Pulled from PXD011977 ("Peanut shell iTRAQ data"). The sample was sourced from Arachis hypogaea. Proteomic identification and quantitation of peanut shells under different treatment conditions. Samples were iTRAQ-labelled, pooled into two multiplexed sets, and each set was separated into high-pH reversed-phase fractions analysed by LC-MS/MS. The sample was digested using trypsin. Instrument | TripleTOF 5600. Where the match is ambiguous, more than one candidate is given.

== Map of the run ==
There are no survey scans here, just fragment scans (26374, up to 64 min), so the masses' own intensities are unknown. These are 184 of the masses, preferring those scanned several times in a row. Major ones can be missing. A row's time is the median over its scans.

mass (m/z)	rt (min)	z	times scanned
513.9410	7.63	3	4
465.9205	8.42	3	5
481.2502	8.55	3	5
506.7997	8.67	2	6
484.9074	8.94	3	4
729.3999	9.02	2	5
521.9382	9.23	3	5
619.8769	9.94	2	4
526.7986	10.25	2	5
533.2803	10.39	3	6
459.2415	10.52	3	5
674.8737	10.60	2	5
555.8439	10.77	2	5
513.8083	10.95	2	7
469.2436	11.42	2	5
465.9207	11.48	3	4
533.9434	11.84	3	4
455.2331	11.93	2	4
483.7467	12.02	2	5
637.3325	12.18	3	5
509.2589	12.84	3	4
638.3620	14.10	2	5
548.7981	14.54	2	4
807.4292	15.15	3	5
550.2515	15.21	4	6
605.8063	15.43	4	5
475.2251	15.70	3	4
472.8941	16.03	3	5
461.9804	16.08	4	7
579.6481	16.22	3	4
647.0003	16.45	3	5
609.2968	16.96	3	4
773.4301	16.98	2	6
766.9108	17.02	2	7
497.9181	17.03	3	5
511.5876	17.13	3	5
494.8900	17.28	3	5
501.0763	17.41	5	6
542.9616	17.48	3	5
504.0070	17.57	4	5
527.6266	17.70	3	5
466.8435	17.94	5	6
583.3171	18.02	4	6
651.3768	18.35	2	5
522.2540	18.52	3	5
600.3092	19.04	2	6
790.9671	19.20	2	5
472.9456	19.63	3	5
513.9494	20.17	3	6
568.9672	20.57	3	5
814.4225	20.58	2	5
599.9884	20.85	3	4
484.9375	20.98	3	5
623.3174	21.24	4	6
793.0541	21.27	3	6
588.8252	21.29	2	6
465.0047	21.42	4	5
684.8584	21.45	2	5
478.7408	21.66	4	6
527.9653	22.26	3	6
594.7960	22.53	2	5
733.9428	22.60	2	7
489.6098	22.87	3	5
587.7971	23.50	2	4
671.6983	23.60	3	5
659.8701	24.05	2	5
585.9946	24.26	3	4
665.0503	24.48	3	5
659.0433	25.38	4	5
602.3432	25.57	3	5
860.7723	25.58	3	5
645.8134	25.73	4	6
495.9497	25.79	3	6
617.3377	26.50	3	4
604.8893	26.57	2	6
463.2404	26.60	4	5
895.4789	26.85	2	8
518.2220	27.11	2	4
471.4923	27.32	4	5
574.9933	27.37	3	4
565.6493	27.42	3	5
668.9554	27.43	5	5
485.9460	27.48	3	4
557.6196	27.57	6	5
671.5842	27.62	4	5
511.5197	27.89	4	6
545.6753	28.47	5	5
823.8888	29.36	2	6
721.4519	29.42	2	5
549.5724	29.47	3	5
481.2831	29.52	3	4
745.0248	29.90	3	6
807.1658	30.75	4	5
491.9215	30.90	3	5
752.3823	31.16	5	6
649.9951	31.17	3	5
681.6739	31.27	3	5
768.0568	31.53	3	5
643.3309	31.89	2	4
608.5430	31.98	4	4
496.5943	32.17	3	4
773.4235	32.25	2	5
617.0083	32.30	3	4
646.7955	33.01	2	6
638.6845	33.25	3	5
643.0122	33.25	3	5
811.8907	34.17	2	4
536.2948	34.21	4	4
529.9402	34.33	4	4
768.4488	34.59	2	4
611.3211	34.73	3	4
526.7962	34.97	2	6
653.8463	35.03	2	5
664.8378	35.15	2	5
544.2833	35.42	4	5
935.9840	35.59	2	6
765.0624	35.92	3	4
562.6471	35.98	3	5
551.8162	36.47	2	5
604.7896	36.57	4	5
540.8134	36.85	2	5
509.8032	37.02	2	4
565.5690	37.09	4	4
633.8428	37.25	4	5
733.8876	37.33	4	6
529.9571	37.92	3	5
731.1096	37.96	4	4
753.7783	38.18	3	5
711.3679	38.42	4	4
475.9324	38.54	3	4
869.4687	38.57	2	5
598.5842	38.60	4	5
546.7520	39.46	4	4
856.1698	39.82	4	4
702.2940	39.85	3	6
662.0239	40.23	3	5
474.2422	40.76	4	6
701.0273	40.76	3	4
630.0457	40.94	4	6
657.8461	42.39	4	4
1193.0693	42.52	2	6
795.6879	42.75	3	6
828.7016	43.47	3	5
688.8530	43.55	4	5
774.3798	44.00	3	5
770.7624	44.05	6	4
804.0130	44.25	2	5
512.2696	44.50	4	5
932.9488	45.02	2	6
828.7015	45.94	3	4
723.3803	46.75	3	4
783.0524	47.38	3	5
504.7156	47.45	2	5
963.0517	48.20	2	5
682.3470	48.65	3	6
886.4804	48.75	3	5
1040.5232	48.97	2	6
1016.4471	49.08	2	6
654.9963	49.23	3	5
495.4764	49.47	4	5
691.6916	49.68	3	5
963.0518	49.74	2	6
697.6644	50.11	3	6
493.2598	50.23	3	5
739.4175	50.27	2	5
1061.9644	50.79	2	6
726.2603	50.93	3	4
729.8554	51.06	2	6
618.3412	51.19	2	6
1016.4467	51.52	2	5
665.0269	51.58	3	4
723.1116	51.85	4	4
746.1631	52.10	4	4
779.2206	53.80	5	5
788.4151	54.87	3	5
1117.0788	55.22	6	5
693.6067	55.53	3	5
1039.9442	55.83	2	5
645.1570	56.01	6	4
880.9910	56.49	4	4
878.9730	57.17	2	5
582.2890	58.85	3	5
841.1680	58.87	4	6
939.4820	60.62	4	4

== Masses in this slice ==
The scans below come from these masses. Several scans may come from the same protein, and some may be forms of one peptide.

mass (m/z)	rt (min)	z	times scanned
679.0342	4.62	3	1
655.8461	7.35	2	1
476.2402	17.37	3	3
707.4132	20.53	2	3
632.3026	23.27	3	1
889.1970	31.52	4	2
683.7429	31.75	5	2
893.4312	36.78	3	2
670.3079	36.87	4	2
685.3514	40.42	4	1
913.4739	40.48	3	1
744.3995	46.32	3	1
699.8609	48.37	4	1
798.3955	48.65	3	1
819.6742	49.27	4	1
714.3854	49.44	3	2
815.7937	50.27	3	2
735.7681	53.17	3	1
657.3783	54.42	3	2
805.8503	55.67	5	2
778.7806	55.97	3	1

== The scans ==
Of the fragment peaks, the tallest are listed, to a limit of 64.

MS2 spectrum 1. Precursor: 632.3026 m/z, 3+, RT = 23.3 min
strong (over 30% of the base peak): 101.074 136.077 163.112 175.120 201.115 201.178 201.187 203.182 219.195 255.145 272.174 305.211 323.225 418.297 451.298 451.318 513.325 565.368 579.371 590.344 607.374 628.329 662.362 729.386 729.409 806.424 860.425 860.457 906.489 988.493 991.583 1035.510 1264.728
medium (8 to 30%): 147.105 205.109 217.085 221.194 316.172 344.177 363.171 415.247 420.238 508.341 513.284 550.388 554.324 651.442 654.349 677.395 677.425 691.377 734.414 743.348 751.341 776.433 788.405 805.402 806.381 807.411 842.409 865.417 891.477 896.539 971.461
Peak assignments: 175.12 is y1 +R, 272.17 is y2 +P, 729.39 is y6, 860.43 is y7 +M, 988.49 is y8 +Q, 418.30 is b1 +[iTRAQ8plex]-L, 590.34 is b3 +GD, 806.42 is b5 +TD, 1035.51 is b7 +TQ, 255.15 is y2-NH3, 842.41 is y7-H2O, 971.46 is y8-NH3, 788.41 is b5-H2O, 305.21 is intact tag
ID: [iTRAQ8plex]-LGDTDTQMTDQLPR, 0.99

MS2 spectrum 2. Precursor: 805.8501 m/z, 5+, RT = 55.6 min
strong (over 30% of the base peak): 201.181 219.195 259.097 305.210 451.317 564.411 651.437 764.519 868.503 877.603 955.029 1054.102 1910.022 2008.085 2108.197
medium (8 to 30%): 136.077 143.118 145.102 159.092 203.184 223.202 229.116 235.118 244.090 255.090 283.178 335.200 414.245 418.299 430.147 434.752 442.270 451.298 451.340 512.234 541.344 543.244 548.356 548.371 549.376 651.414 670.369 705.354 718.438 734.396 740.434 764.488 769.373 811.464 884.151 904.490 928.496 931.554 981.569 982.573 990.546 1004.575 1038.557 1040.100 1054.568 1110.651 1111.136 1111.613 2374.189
Peak assignments: 451.32 is y1 +K[iTRAQ8plex], 564.41 is y2 +L, 651.44 is y3 +S, 764.52 is y4 +L, 877.60 is y5 +I, 442.27 is b1 +[iTRAQ8plex]-H, 541.34 is b2 +V, 335.20 is b3²⁺ +Q, 740.43 is b4 +A, 811.46 is b5 +A, 868.50 is b6 +G, 434.75 is b6²⁺, 981.57 is b7 +I, 955.03 is b15²⁺, 1004.58 is b16²⁺ +V, 1054.10 is b17²⁺ +V, 1110.65 is b18²⁺ +I, 305.21 is intact tag, 982.57 is b7 13C
ID: [iTRAQ8plex]-HVQAAGIVPGLREEFVVIGENEVDDGLILSLK[iTRAQ8plex], 0.99

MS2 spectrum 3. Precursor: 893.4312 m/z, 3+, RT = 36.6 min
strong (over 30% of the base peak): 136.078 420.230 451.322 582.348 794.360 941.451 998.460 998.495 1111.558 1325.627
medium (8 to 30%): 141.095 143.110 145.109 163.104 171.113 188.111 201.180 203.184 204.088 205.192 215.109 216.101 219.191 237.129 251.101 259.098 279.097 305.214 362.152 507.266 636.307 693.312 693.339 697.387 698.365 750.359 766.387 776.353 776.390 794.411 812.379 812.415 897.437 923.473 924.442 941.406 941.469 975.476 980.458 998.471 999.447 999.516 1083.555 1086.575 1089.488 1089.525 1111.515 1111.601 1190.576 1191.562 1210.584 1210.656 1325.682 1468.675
Peak assignments: 451.32 is y1 +K[iTRAQ8plex], 582.35 is y2 +M, 697.39 is y3 +D, 812.42 is y4 +D, 975.48 is y5 +Y, 1089.53 is y6 +N, 1190.58 is y7 +T, 1468.68 is y9 +DY, 507.27 is b2 +[iTRAQ8plex]-DS, 636.31 is b3 +E, 693.34 is b4 +G, 941.45 is b6 +TF, 998.47 is b7 +G, 1111.56 is b8 +I, 1325.63 is b10 +VD, 794.41 is y4-H2O, 980.46 is b7-H2O, 136.08 is imm(Y), 305.21 is intact tag
ID: [iTRAQ8plex]-DSEGTFGIVDYTNYDDMK[iTRAQ8plex], 0.99

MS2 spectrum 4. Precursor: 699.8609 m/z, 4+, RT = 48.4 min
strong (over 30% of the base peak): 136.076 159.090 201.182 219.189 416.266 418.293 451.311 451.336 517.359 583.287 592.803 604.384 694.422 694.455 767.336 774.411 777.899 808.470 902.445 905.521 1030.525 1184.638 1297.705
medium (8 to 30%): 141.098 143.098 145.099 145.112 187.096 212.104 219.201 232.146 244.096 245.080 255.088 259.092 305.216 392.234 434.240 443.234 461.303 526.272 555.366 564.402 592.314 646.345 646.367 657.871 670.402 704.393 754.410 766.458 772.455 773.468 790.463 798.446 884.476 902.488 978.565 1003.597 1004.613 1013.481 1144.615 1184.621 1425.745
Peak assignments: 416.27 is y4, 646.35 is y6 +TE, 774.41 is y7 +Q, 1030.53 is y9 +QQ, 418.29 is b1 +[iTRAQ8plex]-I, 555.37 is b2 +H, 798.45 is b4 +DQ, 443.23 is b5²⁺ +S, 1184.62 is b8 +LAD, 592.80 is b8²⁺, 1297.71 is b9 +L, 1425.75 is b10 +Q, 777.90 is b11²⁺ +E, 1013.48 is y9-NH3, 434.24 is b5-H2O²⁺, 704.39 is b10-H2O²⁺
ID: [iTRAQ8plex]-IHDQSLADLQEVLQQQTEAIGR, 0.99

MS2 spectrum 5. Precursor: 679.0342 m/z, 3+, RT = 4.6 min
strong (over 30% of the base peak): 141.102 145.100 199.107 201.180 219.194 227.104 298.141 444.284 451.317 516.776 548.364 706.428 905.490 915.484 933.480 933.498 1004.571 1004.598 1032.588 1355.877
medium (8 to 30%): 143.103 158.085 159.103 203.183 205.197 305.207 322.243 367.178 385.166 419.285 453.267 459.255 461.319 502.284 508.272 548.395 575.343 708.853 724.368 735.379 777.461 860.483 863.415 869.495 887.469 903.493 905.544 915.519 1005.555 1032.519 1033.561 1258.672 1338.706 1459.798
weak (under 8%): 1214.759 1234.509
Peak assignments: 451.32 is y1 +K[iTRAQ8plex], 548.36 is y2 +P, 706.43 is y4 +SA, 777.46 is y5 +A, 502.28 is y7²⁺ +PE, 461.32 is b1 +[iTRAQ8plex]-R, 933.50 is b6, 1032.59 is b7 +V, 1258.67 is b9 +PE, 1459.80 is y12-H2O, 915.48 is b6-H2O, 508.27 is b7-NH3²⁺, 735.38 is b12-H2O²⁺, 1004.57 is a7, 298.14 is internal-PEA, 385.17 is internal-PEAS
ID: [iTRAQ8plex]-RPSNSSVPEASAPK[iTRAQ8plex], 0.80

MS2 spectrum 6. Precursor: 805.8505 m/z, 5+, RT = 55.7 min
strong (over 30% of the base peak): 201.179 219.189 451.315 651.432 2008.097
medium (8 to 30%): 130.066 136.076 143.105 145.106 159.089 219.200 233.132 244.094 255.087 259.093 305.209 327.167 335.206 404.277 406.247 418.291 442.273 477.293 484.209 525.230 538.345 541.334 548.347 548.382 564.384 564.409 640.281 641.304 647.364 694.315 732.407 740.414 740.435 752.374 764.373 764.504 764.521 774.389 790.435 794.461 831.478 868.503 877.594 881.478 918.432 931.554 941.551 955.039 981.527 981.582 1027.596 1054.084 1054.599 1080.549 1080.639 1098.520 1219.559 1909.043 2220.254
The same precursor as scan 2 and at about the same time. Recurring here: that scan's b7, b15²⁺, b17²⁺, y1, y2, y3, y4 and y5.
Peak assignments: 451.32 is y1 +K[iTRAQ8plex], 564.41 is y2 +L, 651.43 is y3 +S, 764.52 is y4 +L, 877.59 is y5 +I, 442.27 is b1 +[iTRAQ8plex]-H, 541.33 is b2 +V, 335.21 is b3²⁺ +Q, 740.44 is b4 +A, 406.25 is b5²⁺ +A, 868.50 is b6 +G, 981.58 is b7 +I, 1080.64 is b8 +V, 1909.04 is b15, 955.04 is b15²⁺, 2008.10 is b16 +V, 1054.08 is b17²⁺ +V, 2220.25 is b18 +I, 794.46 is b5-NH3, 244.09 is internal-EN, 259.09 is internal-EE
ID: [iTRAQ8plex]-HVQAAGIVPGLREEFVVIGENEVDDGLILSLK[iTRAQ8plex], 0.99

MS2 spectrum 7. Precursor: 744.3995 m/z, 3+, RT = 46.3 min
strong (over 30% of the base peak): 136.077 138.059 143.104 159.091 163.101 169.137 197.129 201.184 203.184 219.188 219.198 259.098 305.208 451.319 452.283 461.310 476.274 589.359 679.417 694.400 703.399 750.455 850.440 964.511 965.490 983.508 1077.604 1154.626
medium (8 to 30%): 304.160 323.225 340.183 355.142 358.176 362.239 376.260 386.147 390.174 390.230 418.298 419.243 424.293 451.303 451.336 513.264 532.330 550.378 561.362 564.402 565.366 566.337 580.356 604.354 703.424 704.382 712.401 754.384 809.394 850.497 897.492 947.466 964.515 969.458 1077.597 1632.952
Peak assignments: 580.36 is y2 +K[iTRAQ8plex]E, 679.42 is y3 +V, 750.46 is y4 +A, 1154.63 is y8, 362.24 is b1 +[iTRAQ8plex]-G, 476.27 is b2 +N, 589.36 is b3 +L, 703.40 is b4 +N, 964.52 is b6 +FN, 1077.60 is b7 +I, 947.47 is b6-NH3, 561.36 is a3
ID: [iTRAQ8plex]-GNLNFNIADAFAVK[iTRAQ8plex]E, 0.99

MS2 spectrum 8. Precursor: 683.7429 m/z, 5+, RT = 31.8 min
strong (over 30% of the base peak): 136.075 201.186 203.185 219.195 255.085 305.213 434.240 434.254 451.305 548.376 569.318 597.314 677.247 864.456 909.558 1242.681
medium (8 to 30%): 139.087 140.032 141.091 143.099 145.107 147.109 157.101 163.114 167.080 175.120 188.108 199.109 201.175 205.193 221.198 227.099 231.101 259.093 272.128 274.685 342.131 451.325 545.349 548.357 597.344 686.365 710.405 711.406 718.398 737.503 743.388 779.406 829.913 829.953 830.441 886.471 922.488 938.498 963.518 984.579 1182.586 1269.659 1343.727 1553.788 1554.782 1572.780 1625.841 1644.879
Peak assignments: 175.12 is y1 +R, 984.58 is y5, 779.41 is y10²⁺, 886.47 is y12²⁺ +IT, 737.50 is b1 +[iTRAQ8plex]-K[iTRAQ8plex], 909.56 is b3 +GD, 1242.68 is b6 +FAD, 686.37 is b7²⁺ +E, 743.39 is b8²⁺ +N, 1554.78 is b9-H2O, 1625.84 is b10-H2O, 305.21 is intact tag
ID: [iTRAQ8plex]-K[iTRAQ8plex]GDFADENSAITESDIEETFK[iTRAQ8plex]R, 0.90

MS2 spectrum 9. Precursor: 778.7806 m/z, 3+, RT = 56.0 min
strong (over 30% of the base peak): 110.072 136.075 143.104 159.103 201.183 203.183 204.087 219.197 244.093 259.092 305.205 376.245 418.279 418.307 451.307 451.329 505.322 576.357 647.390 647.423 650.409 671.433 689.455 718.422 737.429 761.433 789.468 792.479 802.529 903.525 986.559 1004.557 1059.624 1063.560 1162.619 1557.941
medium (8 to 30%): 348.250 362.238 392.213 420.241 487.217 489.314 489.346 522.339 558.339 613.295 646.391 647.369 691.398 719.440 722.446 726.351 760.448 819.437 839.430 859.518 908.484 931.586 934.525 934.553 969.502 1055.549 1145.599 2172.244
Peak assignments: 451.31 is y1 +K[iTRAQ8plex], 722.45 is y3 +DR, 934.53 is y5 +PD, 1063.56 is y6 +E, 1162.62 is y7 +V, 376.25 is b1 +[iTRAQ8plex]-A, 576.36 is b3 +LS, 689.46 is b4 +I, 802.53 is b5 +L, 931.59 is b6 +E, 1059.62 is b7 +Q, 1145.60 is y7-NH3, 671.43 is b4-H2O, 348.25 is a1
ID: [iTRAQ8plex]-ALSILEQLVEPDDRK[iTRAQ8plex], 0.99

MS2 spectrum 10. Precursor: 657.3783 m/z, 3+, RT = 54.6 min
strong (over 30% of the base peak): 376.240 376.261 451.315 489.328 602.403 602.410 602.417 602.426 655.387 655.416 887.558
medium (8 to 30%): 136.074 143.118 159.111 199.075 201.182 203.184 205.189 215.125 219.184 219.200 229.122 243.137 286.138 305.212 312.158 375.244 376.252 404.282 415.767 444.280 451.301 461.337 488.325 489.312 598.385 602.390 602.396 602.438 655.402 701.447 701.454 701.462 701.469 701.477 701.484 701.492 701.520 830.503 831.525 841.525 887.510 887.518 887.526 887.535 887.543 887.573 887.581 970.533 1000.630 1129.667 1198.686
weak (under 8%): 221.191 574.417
Peak assignments: 451.32 is y1 +K[iTRAQ8plex], 598.39 is y2 +F, 655.40 is y3 +G, 970.53 is y6 +ESV, 376.25 is b1 +[iTRAQ8plex]-A, 489.33 is b2 +I, 602.42 is b3 +L, 701.48 is b4 +V, 887.54 is b6 +EG, 1000.63 is b7 +L, 1129.67 is b8 +E, 1198.69 is b9-H2O, 461.34 is a2, 574.42 is a3, 286.14 is internal-VEG, 305.21 is intact tag
ID: [iTRAQ8plex]-AILVEGLESVGFK[iTRAQ8plex], 0.99

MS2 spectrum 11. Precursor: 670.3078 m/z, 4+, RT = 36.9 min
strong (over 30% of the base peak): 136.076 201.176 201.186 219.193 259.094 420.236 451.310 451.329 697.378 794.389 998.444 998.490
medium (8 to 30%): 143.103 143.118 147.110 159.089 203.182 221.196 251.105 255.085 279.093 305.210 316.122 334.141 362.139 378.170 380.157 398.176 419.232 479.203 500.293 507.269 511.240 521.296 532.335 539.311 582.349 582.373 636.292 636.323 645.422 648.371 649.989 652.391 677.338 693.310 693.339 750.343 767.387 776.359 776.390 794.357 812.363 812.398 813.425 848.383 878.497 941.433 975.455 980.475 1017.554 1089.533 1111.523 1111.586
Same neutral mass as scan 3, at another charge and at about the same time. Shared peaks include that scan's b4, b6, b7, y2, y3, y4, y5 and y6.
Peak assignments: 451.31 is y1 +K[iTRAQ8plex], 582.35 is y2 +M, 697.38 is y3 +D, 812.40 is y4 +D, 975.46 is y5 +Y, 1089.53 is y6 +N, 420.24 is b1 +[iTRAQ8plex]-D, 507.27 is b2 +S, 636.32 is b3 +E, 693.34 is b4 +G, 794.39 is b5 +T, 941.43 is b6 +F, 998.49 is b7 +G, 776.36 is b5-H2O, 980.48 is b7-H2O, 136.08 is imm(Y), 305.21 is intact tag
ID: [iTRAQ8plex]-DSEGTFGIVDYTNYDDMK[iTRAQ8plex], 0.99

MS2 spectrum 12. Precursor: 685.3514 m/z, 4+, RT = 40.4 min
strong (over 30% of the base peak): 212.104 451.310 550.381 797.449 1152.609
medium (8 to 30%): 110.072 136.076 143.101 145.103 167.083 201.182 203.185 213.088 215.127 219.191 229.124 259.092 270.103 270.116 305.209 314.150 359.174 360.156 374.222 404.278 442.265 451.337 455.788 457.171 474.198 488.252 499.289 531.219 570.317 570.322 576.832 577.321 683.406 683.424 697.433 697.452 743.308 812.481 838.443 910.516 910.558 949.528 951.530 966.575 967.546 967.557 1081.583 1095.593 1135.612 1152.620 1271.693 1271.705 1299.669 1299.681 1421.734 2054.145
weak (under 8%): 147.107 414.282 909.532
Peak assignments: 451.31 is y1 +K[iTRAQ8plex], 550.38 is y2 +V, 697.45 is y3 +F, 812.48 is y4 +D, 909.53 is y5 +P, 966.58 is y6 +G, 1081.58 is y7 +D, 442.27 is b1 +[iTRAQ8plex]-H, 499.29 is b2 +G, 570.32 is b3 +A, 683.41 is b4 +I, 797.45 is b5 +N, 910.56 is b6 +L, 967.56 is b7 +G, 1095.59 is b8 +Q, 1152.62 is b9 +G, 576.83 is b9²⁺, 1299.68 is b10 +F, 949.53 is y6-NH3, 1421.73 is y10-H2O, 1135.61 is b9-NH3, 414.28 is a1, 1271.71 is a10, 360.16 is internal-PDF, 474.20 is internal-PNFD, 531.22 is internal-PNFDG, 110.07 is imm(H), 305.21 is intact tag
ID: [iTRAQ8plex]-HGAINLGQGFPNFDGPDFVK[iTRAQ8plex], 0.99

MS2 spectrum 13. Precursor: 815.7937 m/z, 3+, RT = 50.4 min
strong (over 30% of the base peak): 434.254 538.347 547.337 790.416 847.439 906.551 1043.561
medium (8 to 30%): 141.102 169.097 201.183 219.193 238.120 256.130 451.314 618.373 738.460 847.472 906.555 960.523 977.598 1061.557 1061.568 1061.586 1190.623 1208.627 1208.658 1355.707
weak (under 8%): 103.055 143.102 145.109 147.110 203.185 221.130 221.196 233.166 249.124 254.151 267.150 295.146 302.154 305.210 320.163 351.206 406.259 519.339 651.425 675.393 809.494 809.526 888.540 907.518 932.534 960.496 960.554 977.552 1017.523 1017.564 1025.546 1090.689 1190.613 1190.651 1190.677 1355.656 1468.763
Peak assignments: 451.31 is y1 +K[iTRAQ8plex], 538.35 is y2 +S, 651.43 is y3 +I, 738.46 is y4 +S, 809.49 is y5 +A, 906.56 is y6 +P, 977.60 is y7 +A, 1090.69 is y8 +I, 434.25 is b1 +[iTRAQ8plex]-E, 547.34 is b2 +I, 618.37 is b3 +A, 675.39 is b4 +G, 790.42 is b5 +D, 847.44 is b6 +G, 960.52 is b7 +L, 1061.59 is b8 +T, 1208.66 is b9 +F, 1355.71 is b10 +F, 1468.76 is b11 +I, 888.54 is y6-H2O, 960.55 is y7-NH3, 1043.56 is b8-H2O, 1190.62 is b9-H2O, 406.26 is a1, 519.34 is a2, 932.53 is a7, 141.10 is internal-AP-CO, 169.10 is internal-AP, 249.12 is internal-TF, 256.13 is internal-PAS, 305.21 is intact tag
ID: [iTRAQ8plex]-EIAGDGLTFFIAPASISK[iTRAQ8plex], 0.99

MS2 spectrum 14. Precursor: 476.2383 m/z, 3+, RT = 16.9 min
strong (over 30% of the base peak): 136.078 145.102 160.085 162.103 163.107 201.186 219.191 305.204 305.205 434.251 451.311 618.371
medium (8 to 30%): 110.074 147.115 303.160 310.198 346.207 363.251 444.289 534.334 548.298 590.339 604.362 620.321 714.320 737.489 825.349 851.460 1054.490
Peak assignments: none made
ID: not identified

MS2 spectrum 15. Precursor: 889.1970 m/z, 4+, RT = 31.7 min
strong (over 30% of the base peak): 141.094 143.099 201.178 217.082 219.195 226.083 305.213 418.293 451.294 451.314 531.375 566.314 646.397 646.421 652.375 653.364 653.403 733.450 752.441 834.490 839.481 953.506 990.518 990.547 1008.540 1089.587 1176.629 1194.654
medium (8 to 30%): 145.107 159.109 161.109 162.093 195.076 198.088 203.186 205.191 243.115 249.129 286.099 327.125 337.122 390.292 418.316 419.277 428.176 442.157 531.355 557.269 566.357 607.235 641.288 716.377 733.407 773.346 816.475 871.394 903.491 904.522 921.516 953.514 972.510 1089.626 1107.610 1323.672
Peak assignments: 451.31 is y1 +K[iTRAQ8plex], 653.36 is y3 +SD, 752.44 is y4 +V, 839.48 is y5 +S, 953.51 is y6 +N, 418.29 is b1 +[iTRAQ8plex]-I, 531.38 is b2 +L, 646.40 is b3 +D, 733.45 is b4 +S, 834.49 is b5 +T, 921.52 is b6 +S, 1008.54 is b7 +S, 1107.61 is b8 +V, 1194.65 is b9 +S, 1323.67 is b10 +E, 816.48 is b5-H2O, 903.49 is b6-H2O, 990.55 is b7-H2O, 1089.63 is b8-H2O, 1176.63 is b9-H2O, 390.29 is a1
ID: [iTRAQ8plex]-ILDSTSSVSESQQNVQTSEFENSVSDK[iTRAQ8plex], 0.99

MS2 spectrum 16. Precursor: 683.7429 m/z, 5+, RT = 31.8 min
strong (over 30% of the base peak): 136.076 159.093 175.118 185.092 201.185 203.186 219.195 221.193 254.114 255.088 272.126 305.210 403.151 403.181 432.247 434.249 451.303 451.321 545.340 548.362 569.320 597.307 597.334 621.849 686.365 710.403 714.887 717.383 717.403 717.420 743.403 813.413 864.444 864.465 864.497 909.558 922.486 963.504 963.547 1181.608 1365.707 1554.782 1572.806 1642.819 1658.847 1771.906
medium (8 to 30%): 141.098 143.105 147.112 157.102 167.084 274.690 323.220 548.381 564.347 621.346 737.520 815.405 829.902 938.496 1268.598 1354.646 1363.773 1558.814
Same precursor as scan 8 and at about the same time. Shared peaks include scan 8's b1, b3, b7²⁺, b8²⁺ and y1.
Peak assignments: 175.12 is y1 +R, 714.89 is y9²⁺, 1658.85 is y11 +TE, 1771.91 is y12 +I, 737.52 is b1 +[iTRAQ8plex]-K[iTRAQ8plex], 909.56 is b3 +GD, 564.35 is b5²⁺ +FA, 621.85 is b6²⁺ +D, 686.37 is b7²⁺ +E, 743.40 is b8²⁺ +N, 1572.81 is b9 +S, 1554.78 is b9-H2O, 813.41 is b10-H2O²⁺, 305.21 is intact tag
ID: [iTRAQ8plex]-K[iTRAQ8plex]GDFADENSAITESDIEETFK[iTRAQ8plex]R, 0.99

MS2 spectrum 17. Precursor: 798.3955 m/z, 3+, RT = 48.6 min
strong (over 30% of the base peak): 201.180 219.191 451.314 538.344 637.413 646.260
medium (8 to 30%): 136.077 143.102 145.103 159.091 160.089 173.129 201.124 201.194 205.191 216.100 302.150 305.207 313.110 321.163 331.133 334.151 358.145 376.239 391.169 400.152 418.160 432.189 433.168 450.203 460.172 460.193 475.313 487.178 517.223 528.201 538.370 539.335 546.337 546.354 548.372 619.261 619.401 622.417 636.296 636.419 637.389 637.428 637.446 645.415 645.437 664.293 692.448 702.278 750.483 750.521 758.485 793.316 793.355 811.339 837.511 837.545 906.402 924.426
Peak assignments: 451.31 is y1 +K[iTRAQ8plex], 538.34 is y2 +S, 637.41 is y3 +V, 837.55 is y5 +SL, 811.34 is b7, 924.43 is b8 +L, 619.40 is y3-H2O, 313.11 is b4-H2O, 460.17 is b5-H2O, 646.26 is b6-H2O, 793.32 is b7-H2O, 906.40 is b8-H2O, 159.09 is imm(W)
ID: EGSGFWFLSTGGDSQSLVSK[iTRAQ8plex], 0.90

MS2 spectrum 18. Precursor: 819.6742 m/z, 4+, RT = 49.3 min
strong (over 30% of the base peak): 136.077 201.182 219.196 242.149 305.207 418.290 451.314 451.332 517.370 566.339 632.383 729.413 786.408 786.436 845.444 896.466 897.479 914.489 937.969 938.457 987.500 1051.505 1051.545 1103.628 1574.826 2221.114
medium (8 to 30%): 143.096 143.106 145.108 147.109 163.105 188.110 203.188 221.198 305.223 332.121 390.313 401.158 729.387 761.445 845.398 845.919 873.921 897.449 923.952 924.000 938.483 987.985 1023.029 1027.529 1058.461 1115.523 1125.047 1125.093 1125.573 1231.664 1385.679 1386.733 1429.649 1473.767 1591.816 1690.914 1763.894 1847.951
Peak assignments: 451.31 is y1 +K[iTRAQ8plex], 566.34 is y2 +D, 729.41 is y3 +Y, 786.44 is y4 +G, 914.49 is y5 +Q, 1231.66 is y8 +GFI, 418.29 is b1 +[iTRAQ8plex]-I, 517.37 is b2 +V, 632.38 is b3 +D, 761.45 is b4 +E, 1103.63 is b6 +WR, 1386.73 is b8 +PW, 1473.77 is b9 +S, 1574.83 is b10 +T, 845.44 is b11²⁺ +N[Deamidated], 937.97 is b13²⁺ +GQ, 987.50 is b14²⁺ +V, 1023.03 is b15²⁺ +A, 1051.55 is b16²⁺ +G, 1125.05 is b17²⁺ +F, 896.47 is y5-H2O, 897.45 is y5-NH3, 242.15 is internal-IQ, 136.08 is imm(Y)
ID: [iTRAQ8plex]-IVDEWRPWSTN[Deamidated]GQVAGFIQGYDK[iTRAQ8plex], 0.95

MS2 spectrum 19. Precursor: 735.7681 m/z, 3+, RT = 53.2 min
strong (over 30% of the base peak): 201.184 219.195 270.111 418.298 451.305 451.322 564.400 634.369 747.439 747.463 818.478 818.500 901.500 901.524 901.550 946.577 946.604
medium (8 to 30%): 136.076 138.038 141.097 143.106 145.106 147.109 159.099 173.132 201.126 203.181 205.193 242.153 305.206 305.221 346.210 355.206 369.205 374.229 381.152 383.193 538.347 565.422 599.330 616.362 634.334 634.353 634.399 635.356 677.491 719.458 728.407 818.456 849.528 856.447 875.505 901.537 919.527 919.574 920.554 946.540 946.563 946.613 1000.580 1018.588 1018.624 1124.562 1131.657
Peak assignments: 451.32 is y1 +K[iTRAQ8plex], 564.40 is y2 +L, 677.49 is y3 +I, 849.53 is y5 +GD, 946.58 is y6 +P, 418.30 is b1 +[iTRAQ8plex]-I, 634.37 is b3 +TD, 747.46 is b4 +I, 818.50 is b5 +A, 919.53 is b6 +T, 1018.62 is b7 +V, 616.36 is b3-H2O, 901.52 is b6-H2O, 1000.58 is b7-H2O, 719.46 is a4, 270.11 is internal-PGD, 383.19 is internal-PGDI
ID: [iTRAQ8plex]-ITDIATVLQPGDILK[iTRAQ8plex], 0.99

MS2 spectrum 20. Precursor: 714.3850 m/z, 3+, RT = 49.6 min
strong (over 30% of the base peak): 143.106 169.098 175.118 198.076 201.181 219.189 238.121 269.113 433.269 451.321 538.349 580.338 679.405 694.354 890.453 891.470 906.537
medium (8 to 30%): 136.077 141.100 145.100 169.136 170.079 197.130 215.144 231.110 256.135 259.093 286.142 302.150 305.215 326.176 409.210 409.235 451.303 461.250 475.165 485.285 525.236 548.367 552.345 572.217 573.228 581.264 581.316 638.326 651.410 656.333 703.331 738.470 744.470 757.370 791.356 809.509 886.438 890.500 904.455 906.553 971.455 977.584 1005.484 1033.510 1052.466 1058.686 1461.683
Relative to scan 13, the neutral mass is about 304.23 Da lighter. Shared peaks include scan 13's y1, y2, y4, y5, y6 and y7. Moved by the same mass: scan 13's b8 to 757.37.
Peak assignments: 451.32 is y1 +K[iTRAQ8plex], 538.35 is y2 +S, 738.47 is y4 +SI, 809.51 is y5 +A, 906.55 is y6 +P, 977.58 is y7 +A, 656.33 is b7, 757.37 is b8 +T, 904.46 is b9 +F, 525.24 is b6-H2O, 638.33 is b7-H2O, 886.44 is b9-H2O, 1033.51 is b10-H2O, 305.22 is intact tag
ID: EIAGDGLTFFIAPASISK[iTRAQ8plex], 0.99

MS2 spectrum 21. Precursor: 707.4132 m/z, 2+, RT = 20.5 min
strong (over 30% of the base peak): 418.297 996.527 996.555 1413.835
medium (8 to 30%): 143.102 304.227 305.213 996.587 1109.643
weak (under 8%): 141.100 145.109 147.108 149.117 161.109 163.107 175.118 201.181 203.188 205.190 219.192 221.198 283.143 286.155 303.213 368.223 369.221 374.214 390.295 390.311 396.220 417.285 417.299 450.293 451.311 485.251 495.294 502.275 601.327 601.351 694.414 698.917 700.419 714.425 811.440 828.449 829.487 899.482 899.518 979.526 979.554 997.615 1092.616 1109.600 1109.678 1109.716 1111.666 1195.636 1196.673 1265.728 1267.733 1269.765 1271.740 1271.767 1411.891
Peak assignments: 175.12 is y1 +R, 374.21 is y3 +AQ, 502.28 is y4 +Q, 601.35 is y5 +V, 714.43 is y6 +L, 899.52 is y8 +AN, 996.56 is y9 +P, 418.30 is b1 +[iTRAQ8plex]-L, 700.42 is b4 +PAN, 1111.67 is b8, 286.16 is y2-NH3, 485.25 is y4-NH3, 811.44 is y7-NH3, 979.53 is y9-NH3, 390.30 is a1, 698.92 is precursor-NH3²⁺, 495.29 is internal-PANLV, 305.21 is intact tag
ID: [iTRAQ8plex]-LPANLVQAQR, 0.99

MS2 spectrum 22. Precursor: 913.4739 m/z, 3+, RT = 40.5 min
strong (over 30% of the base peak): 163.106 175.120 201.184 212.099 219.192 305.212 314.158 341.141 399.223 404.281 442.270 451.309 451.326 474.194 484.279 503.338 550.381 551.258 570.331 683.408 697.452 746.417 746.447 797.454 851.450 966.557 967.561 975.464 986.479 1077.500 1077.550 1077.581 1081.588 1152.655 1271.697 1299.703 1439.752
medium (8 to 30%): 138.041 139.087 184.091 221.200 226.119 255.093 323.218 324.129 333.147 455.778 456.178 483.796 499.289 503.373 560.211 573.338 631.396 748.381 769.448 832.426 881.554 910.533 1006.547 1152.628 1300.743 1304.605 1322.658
The same neutral mass as scan 12, in a different charge state and at about the same time. Recurring here: that scan's b4, b5, b7, b10, y2, y3, y6 and y7.
Peak assignments: 451.33 is y1 +K[iTRAQ8plex], 550.38 is y2 +V, 697.45 is y3 +F, 966.56 is y6 +GPD, 1081.59 is y7 +D, 1439.75 is y10 +PNF, 442.27 is b1 +[iTRAQ8plex]-H, 499.29 is b2 +G, 570.33 is b3 +A, 683.41 is b4 +I, 797.45 is b5 +N, 910.53 is b6 +L, 455.78 is b6²⁺, 967.56 is b7 +G, 484.28 is b7²⁺, 1152.66 is b9 +QG, 1299.70 is b10 +F, 474.19 is internal-PNFD, 305.21 is intact tag
ID: [iTRAQ8plex]-HGAINLGQGFPNFDGPDFVK[iTRAQ8plex], 0.99

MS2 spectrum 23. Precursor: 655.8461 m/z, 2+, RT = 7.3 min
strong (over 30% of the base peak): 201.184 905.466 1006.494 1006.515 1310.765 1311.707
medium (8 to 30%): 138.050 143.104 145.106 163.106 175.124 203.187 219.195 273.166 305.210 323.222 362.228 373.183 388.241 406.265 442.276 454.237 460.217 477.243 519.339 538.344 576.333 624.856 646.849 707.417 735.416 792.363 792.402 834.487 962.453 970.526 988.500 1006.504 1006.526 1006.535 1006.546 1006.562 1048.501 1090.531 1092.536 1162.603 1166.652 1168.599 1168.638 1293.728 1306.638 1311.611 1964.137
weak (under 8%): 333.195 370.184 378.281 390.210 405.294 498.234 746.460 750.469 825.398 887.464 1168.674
Peak assignments: 390.21 is y4, 477.24 is y5 +S, 905.47 is y9, 406.27 is b1 +[iTRAQ8plex]-T, 519.34 is b2 +I, 735.42 is b4 +SE, 834.49 is b5 +V, 373.18 is y4-NH3, 460.22 is y5-NH3, 887.46 is y9-H2O, 646.85 is precursor-H2O²⁺, 305.21 is intact tag
ID: [iTRAQ8plex]-TISEVSGTGR, 0.80

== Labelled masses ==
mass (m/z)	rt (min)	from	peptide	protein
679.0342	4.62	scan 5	[iTRAQ8plex]-RPSNSSVPEASAPK[iTRAQ8plex] (uncertain)	Tetratricopeptide SHNi-TPR domain-containing protein (A0A444Z9Z4), if the peptide is right
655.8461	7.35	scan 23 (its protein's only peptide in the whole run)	[iTRAQ8plex]-TISEVSGTGR (uncertain)	Large ribosomal subunit protein uL4m (A0A445DJW5), if the peptide is right (rests on one peptide)
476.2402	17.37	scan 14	unknown	-
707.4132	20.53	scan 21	[iTRAQ8plex]-LPANLVQAQR	6-phosphogluconate dehydrogenase, decarboxylating (A0A445DAZ1)
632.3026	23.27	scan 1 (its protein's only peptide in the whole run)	[iTRAQ8plex]-LGDTDTQMTDQLPR	CHD3-type chromatin-remodeling factor PICKLE (A0A444X676) (rests on one peptide)
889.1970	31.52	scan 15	[iTRAQ8plex]-ILDSTSSVSESQQNVQTSEFENSVSDK[iTRAQ8plex]	Tetratricopeptide SHNi-TPR domain-containing protein (A0A444Z9Z4)
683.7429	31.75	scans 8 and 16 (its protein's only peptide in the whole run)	[iTRAQ8plex]-K[iTRAQ8plex]GDFADENSAITESDIEETFK[iTRAQ8plex]R	phosphoenolpyruvate carboxylase (A0A445ACW6) (rests on one peptide)
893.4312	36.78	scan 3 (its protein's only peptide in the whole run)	[iTRAQ8plex]-DSEGTFGIVDYTNYDDMK[iTRAQ8plex]	RRM domain-containing protein (A0A444X486) (rests on one peptide)
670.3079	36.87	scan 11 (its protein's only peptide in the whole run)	[iTRAQ8plex]-DSEGTFGIVDYTNYDDMK[iTRAQ8plex]	RRM domain-containing protein (A0A444X486) (rests on one peptide)
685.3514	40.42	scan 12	[iTRAQ8plex]-HGAINLGQGFPNFDGPDFVK[iTRAQ8plex]	Aminotransferase class I/classII large domain-containing protein (A0A445CA44)
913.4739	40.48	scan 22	[iTRAQ8plex]-HGAINLGQGFPNFDGPDFVK[iTRAQ8plex]	Aminotransferase class I/classII large domain-containing protein (A0A445CA44)
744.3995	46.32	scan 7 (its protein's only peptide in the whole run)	[iTRAQ8plex]-GNLNFNIADAFAVK[iTRAQ8plex]E	non-specific serine/threonine protein kinase (A0A444XT22) (rests on one peptide)
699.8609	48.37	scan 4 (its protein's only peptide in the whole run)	[iTRAQ8plex]-IHDQSLADLQEVLQQQTEAIGR	Nucleoporin Nup54 alpha-helical domain-containing protein (A0A445DLE3) (rests on one peptide)
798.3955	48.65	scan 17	EGSGFWFLSTGGDSQSLVSK[iTRAQ8plex]	Uncharacterized protein (A0A445D4P4)
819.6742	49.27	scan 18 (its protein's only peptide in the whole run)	[iTRAQ8plex]-IVDEWRPWSTN[Deamidated]GQVAGFIQGYDK[iTRAQ8plex]	Carboxypeptidase (A0A444XDS2) (rests on one peptide)
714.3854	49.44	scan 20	EIAGDGLTFFIAPASISK[iTRAQ8plex]	Agglutinin (A0A444XSM6)
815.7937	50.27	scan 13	[iTRAQ8plex]-EIAGDGLTFFIAPASISK[iTRAQ8plex]	Agglutinin (A0A444XSM6)
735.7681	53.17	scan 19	[iTRAQ8plex]-ITDIATVLQPGDILK[iTRAQ8plex]	a variant or close relative of Small ribosomal subunit protein bS1c (A0A444ZEA1)
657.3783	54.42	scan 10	[iTRAQ8plex]-AILVEGLESVGFK[iTRAQ8plex]	Aminotransferase class I/classII large domain-containing protein (A0A445CA44)
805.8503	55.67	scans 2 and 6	[iTRAQ8plex]-HVQAAGIVPGLREEFVVIGENEVDDGLILSLK[iTRAQ8plex]	Small ribosomal subunit protein bS1c (A0A444ZEA1)
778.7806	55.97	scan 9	[iTRAQ8plex]-ALSILEQLVEPDDRK[iTRAQ8plex]	Tetratricopeptide SHNi-TPR domain-containing protein (A0A444Z9Z4)

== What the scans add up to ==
- Scans 2, 6 and 19: 2 peptides of Small ribosomal subunit protein bS1c (Ahy_B04g070038, A0A444ZEA1) or of its close relatives.
- Scans 9 and 15: 2 peptides of Tetratricopeptide SHNi-TPR domain-containing protein (Ahy_B05g079494, A0A444Z9Z4). These scans cover residues 274-288 and 366-392 of its 516 residues. Scan 5 may belong here too.
- Scans 10, 12 and 22: 2 peptides of Aminotransferase class I/classII large domain-containing protein (Ahy_A07g033648, A0A445CA44). These scans cover residues 94-113 and 363-375 of its 453 residues.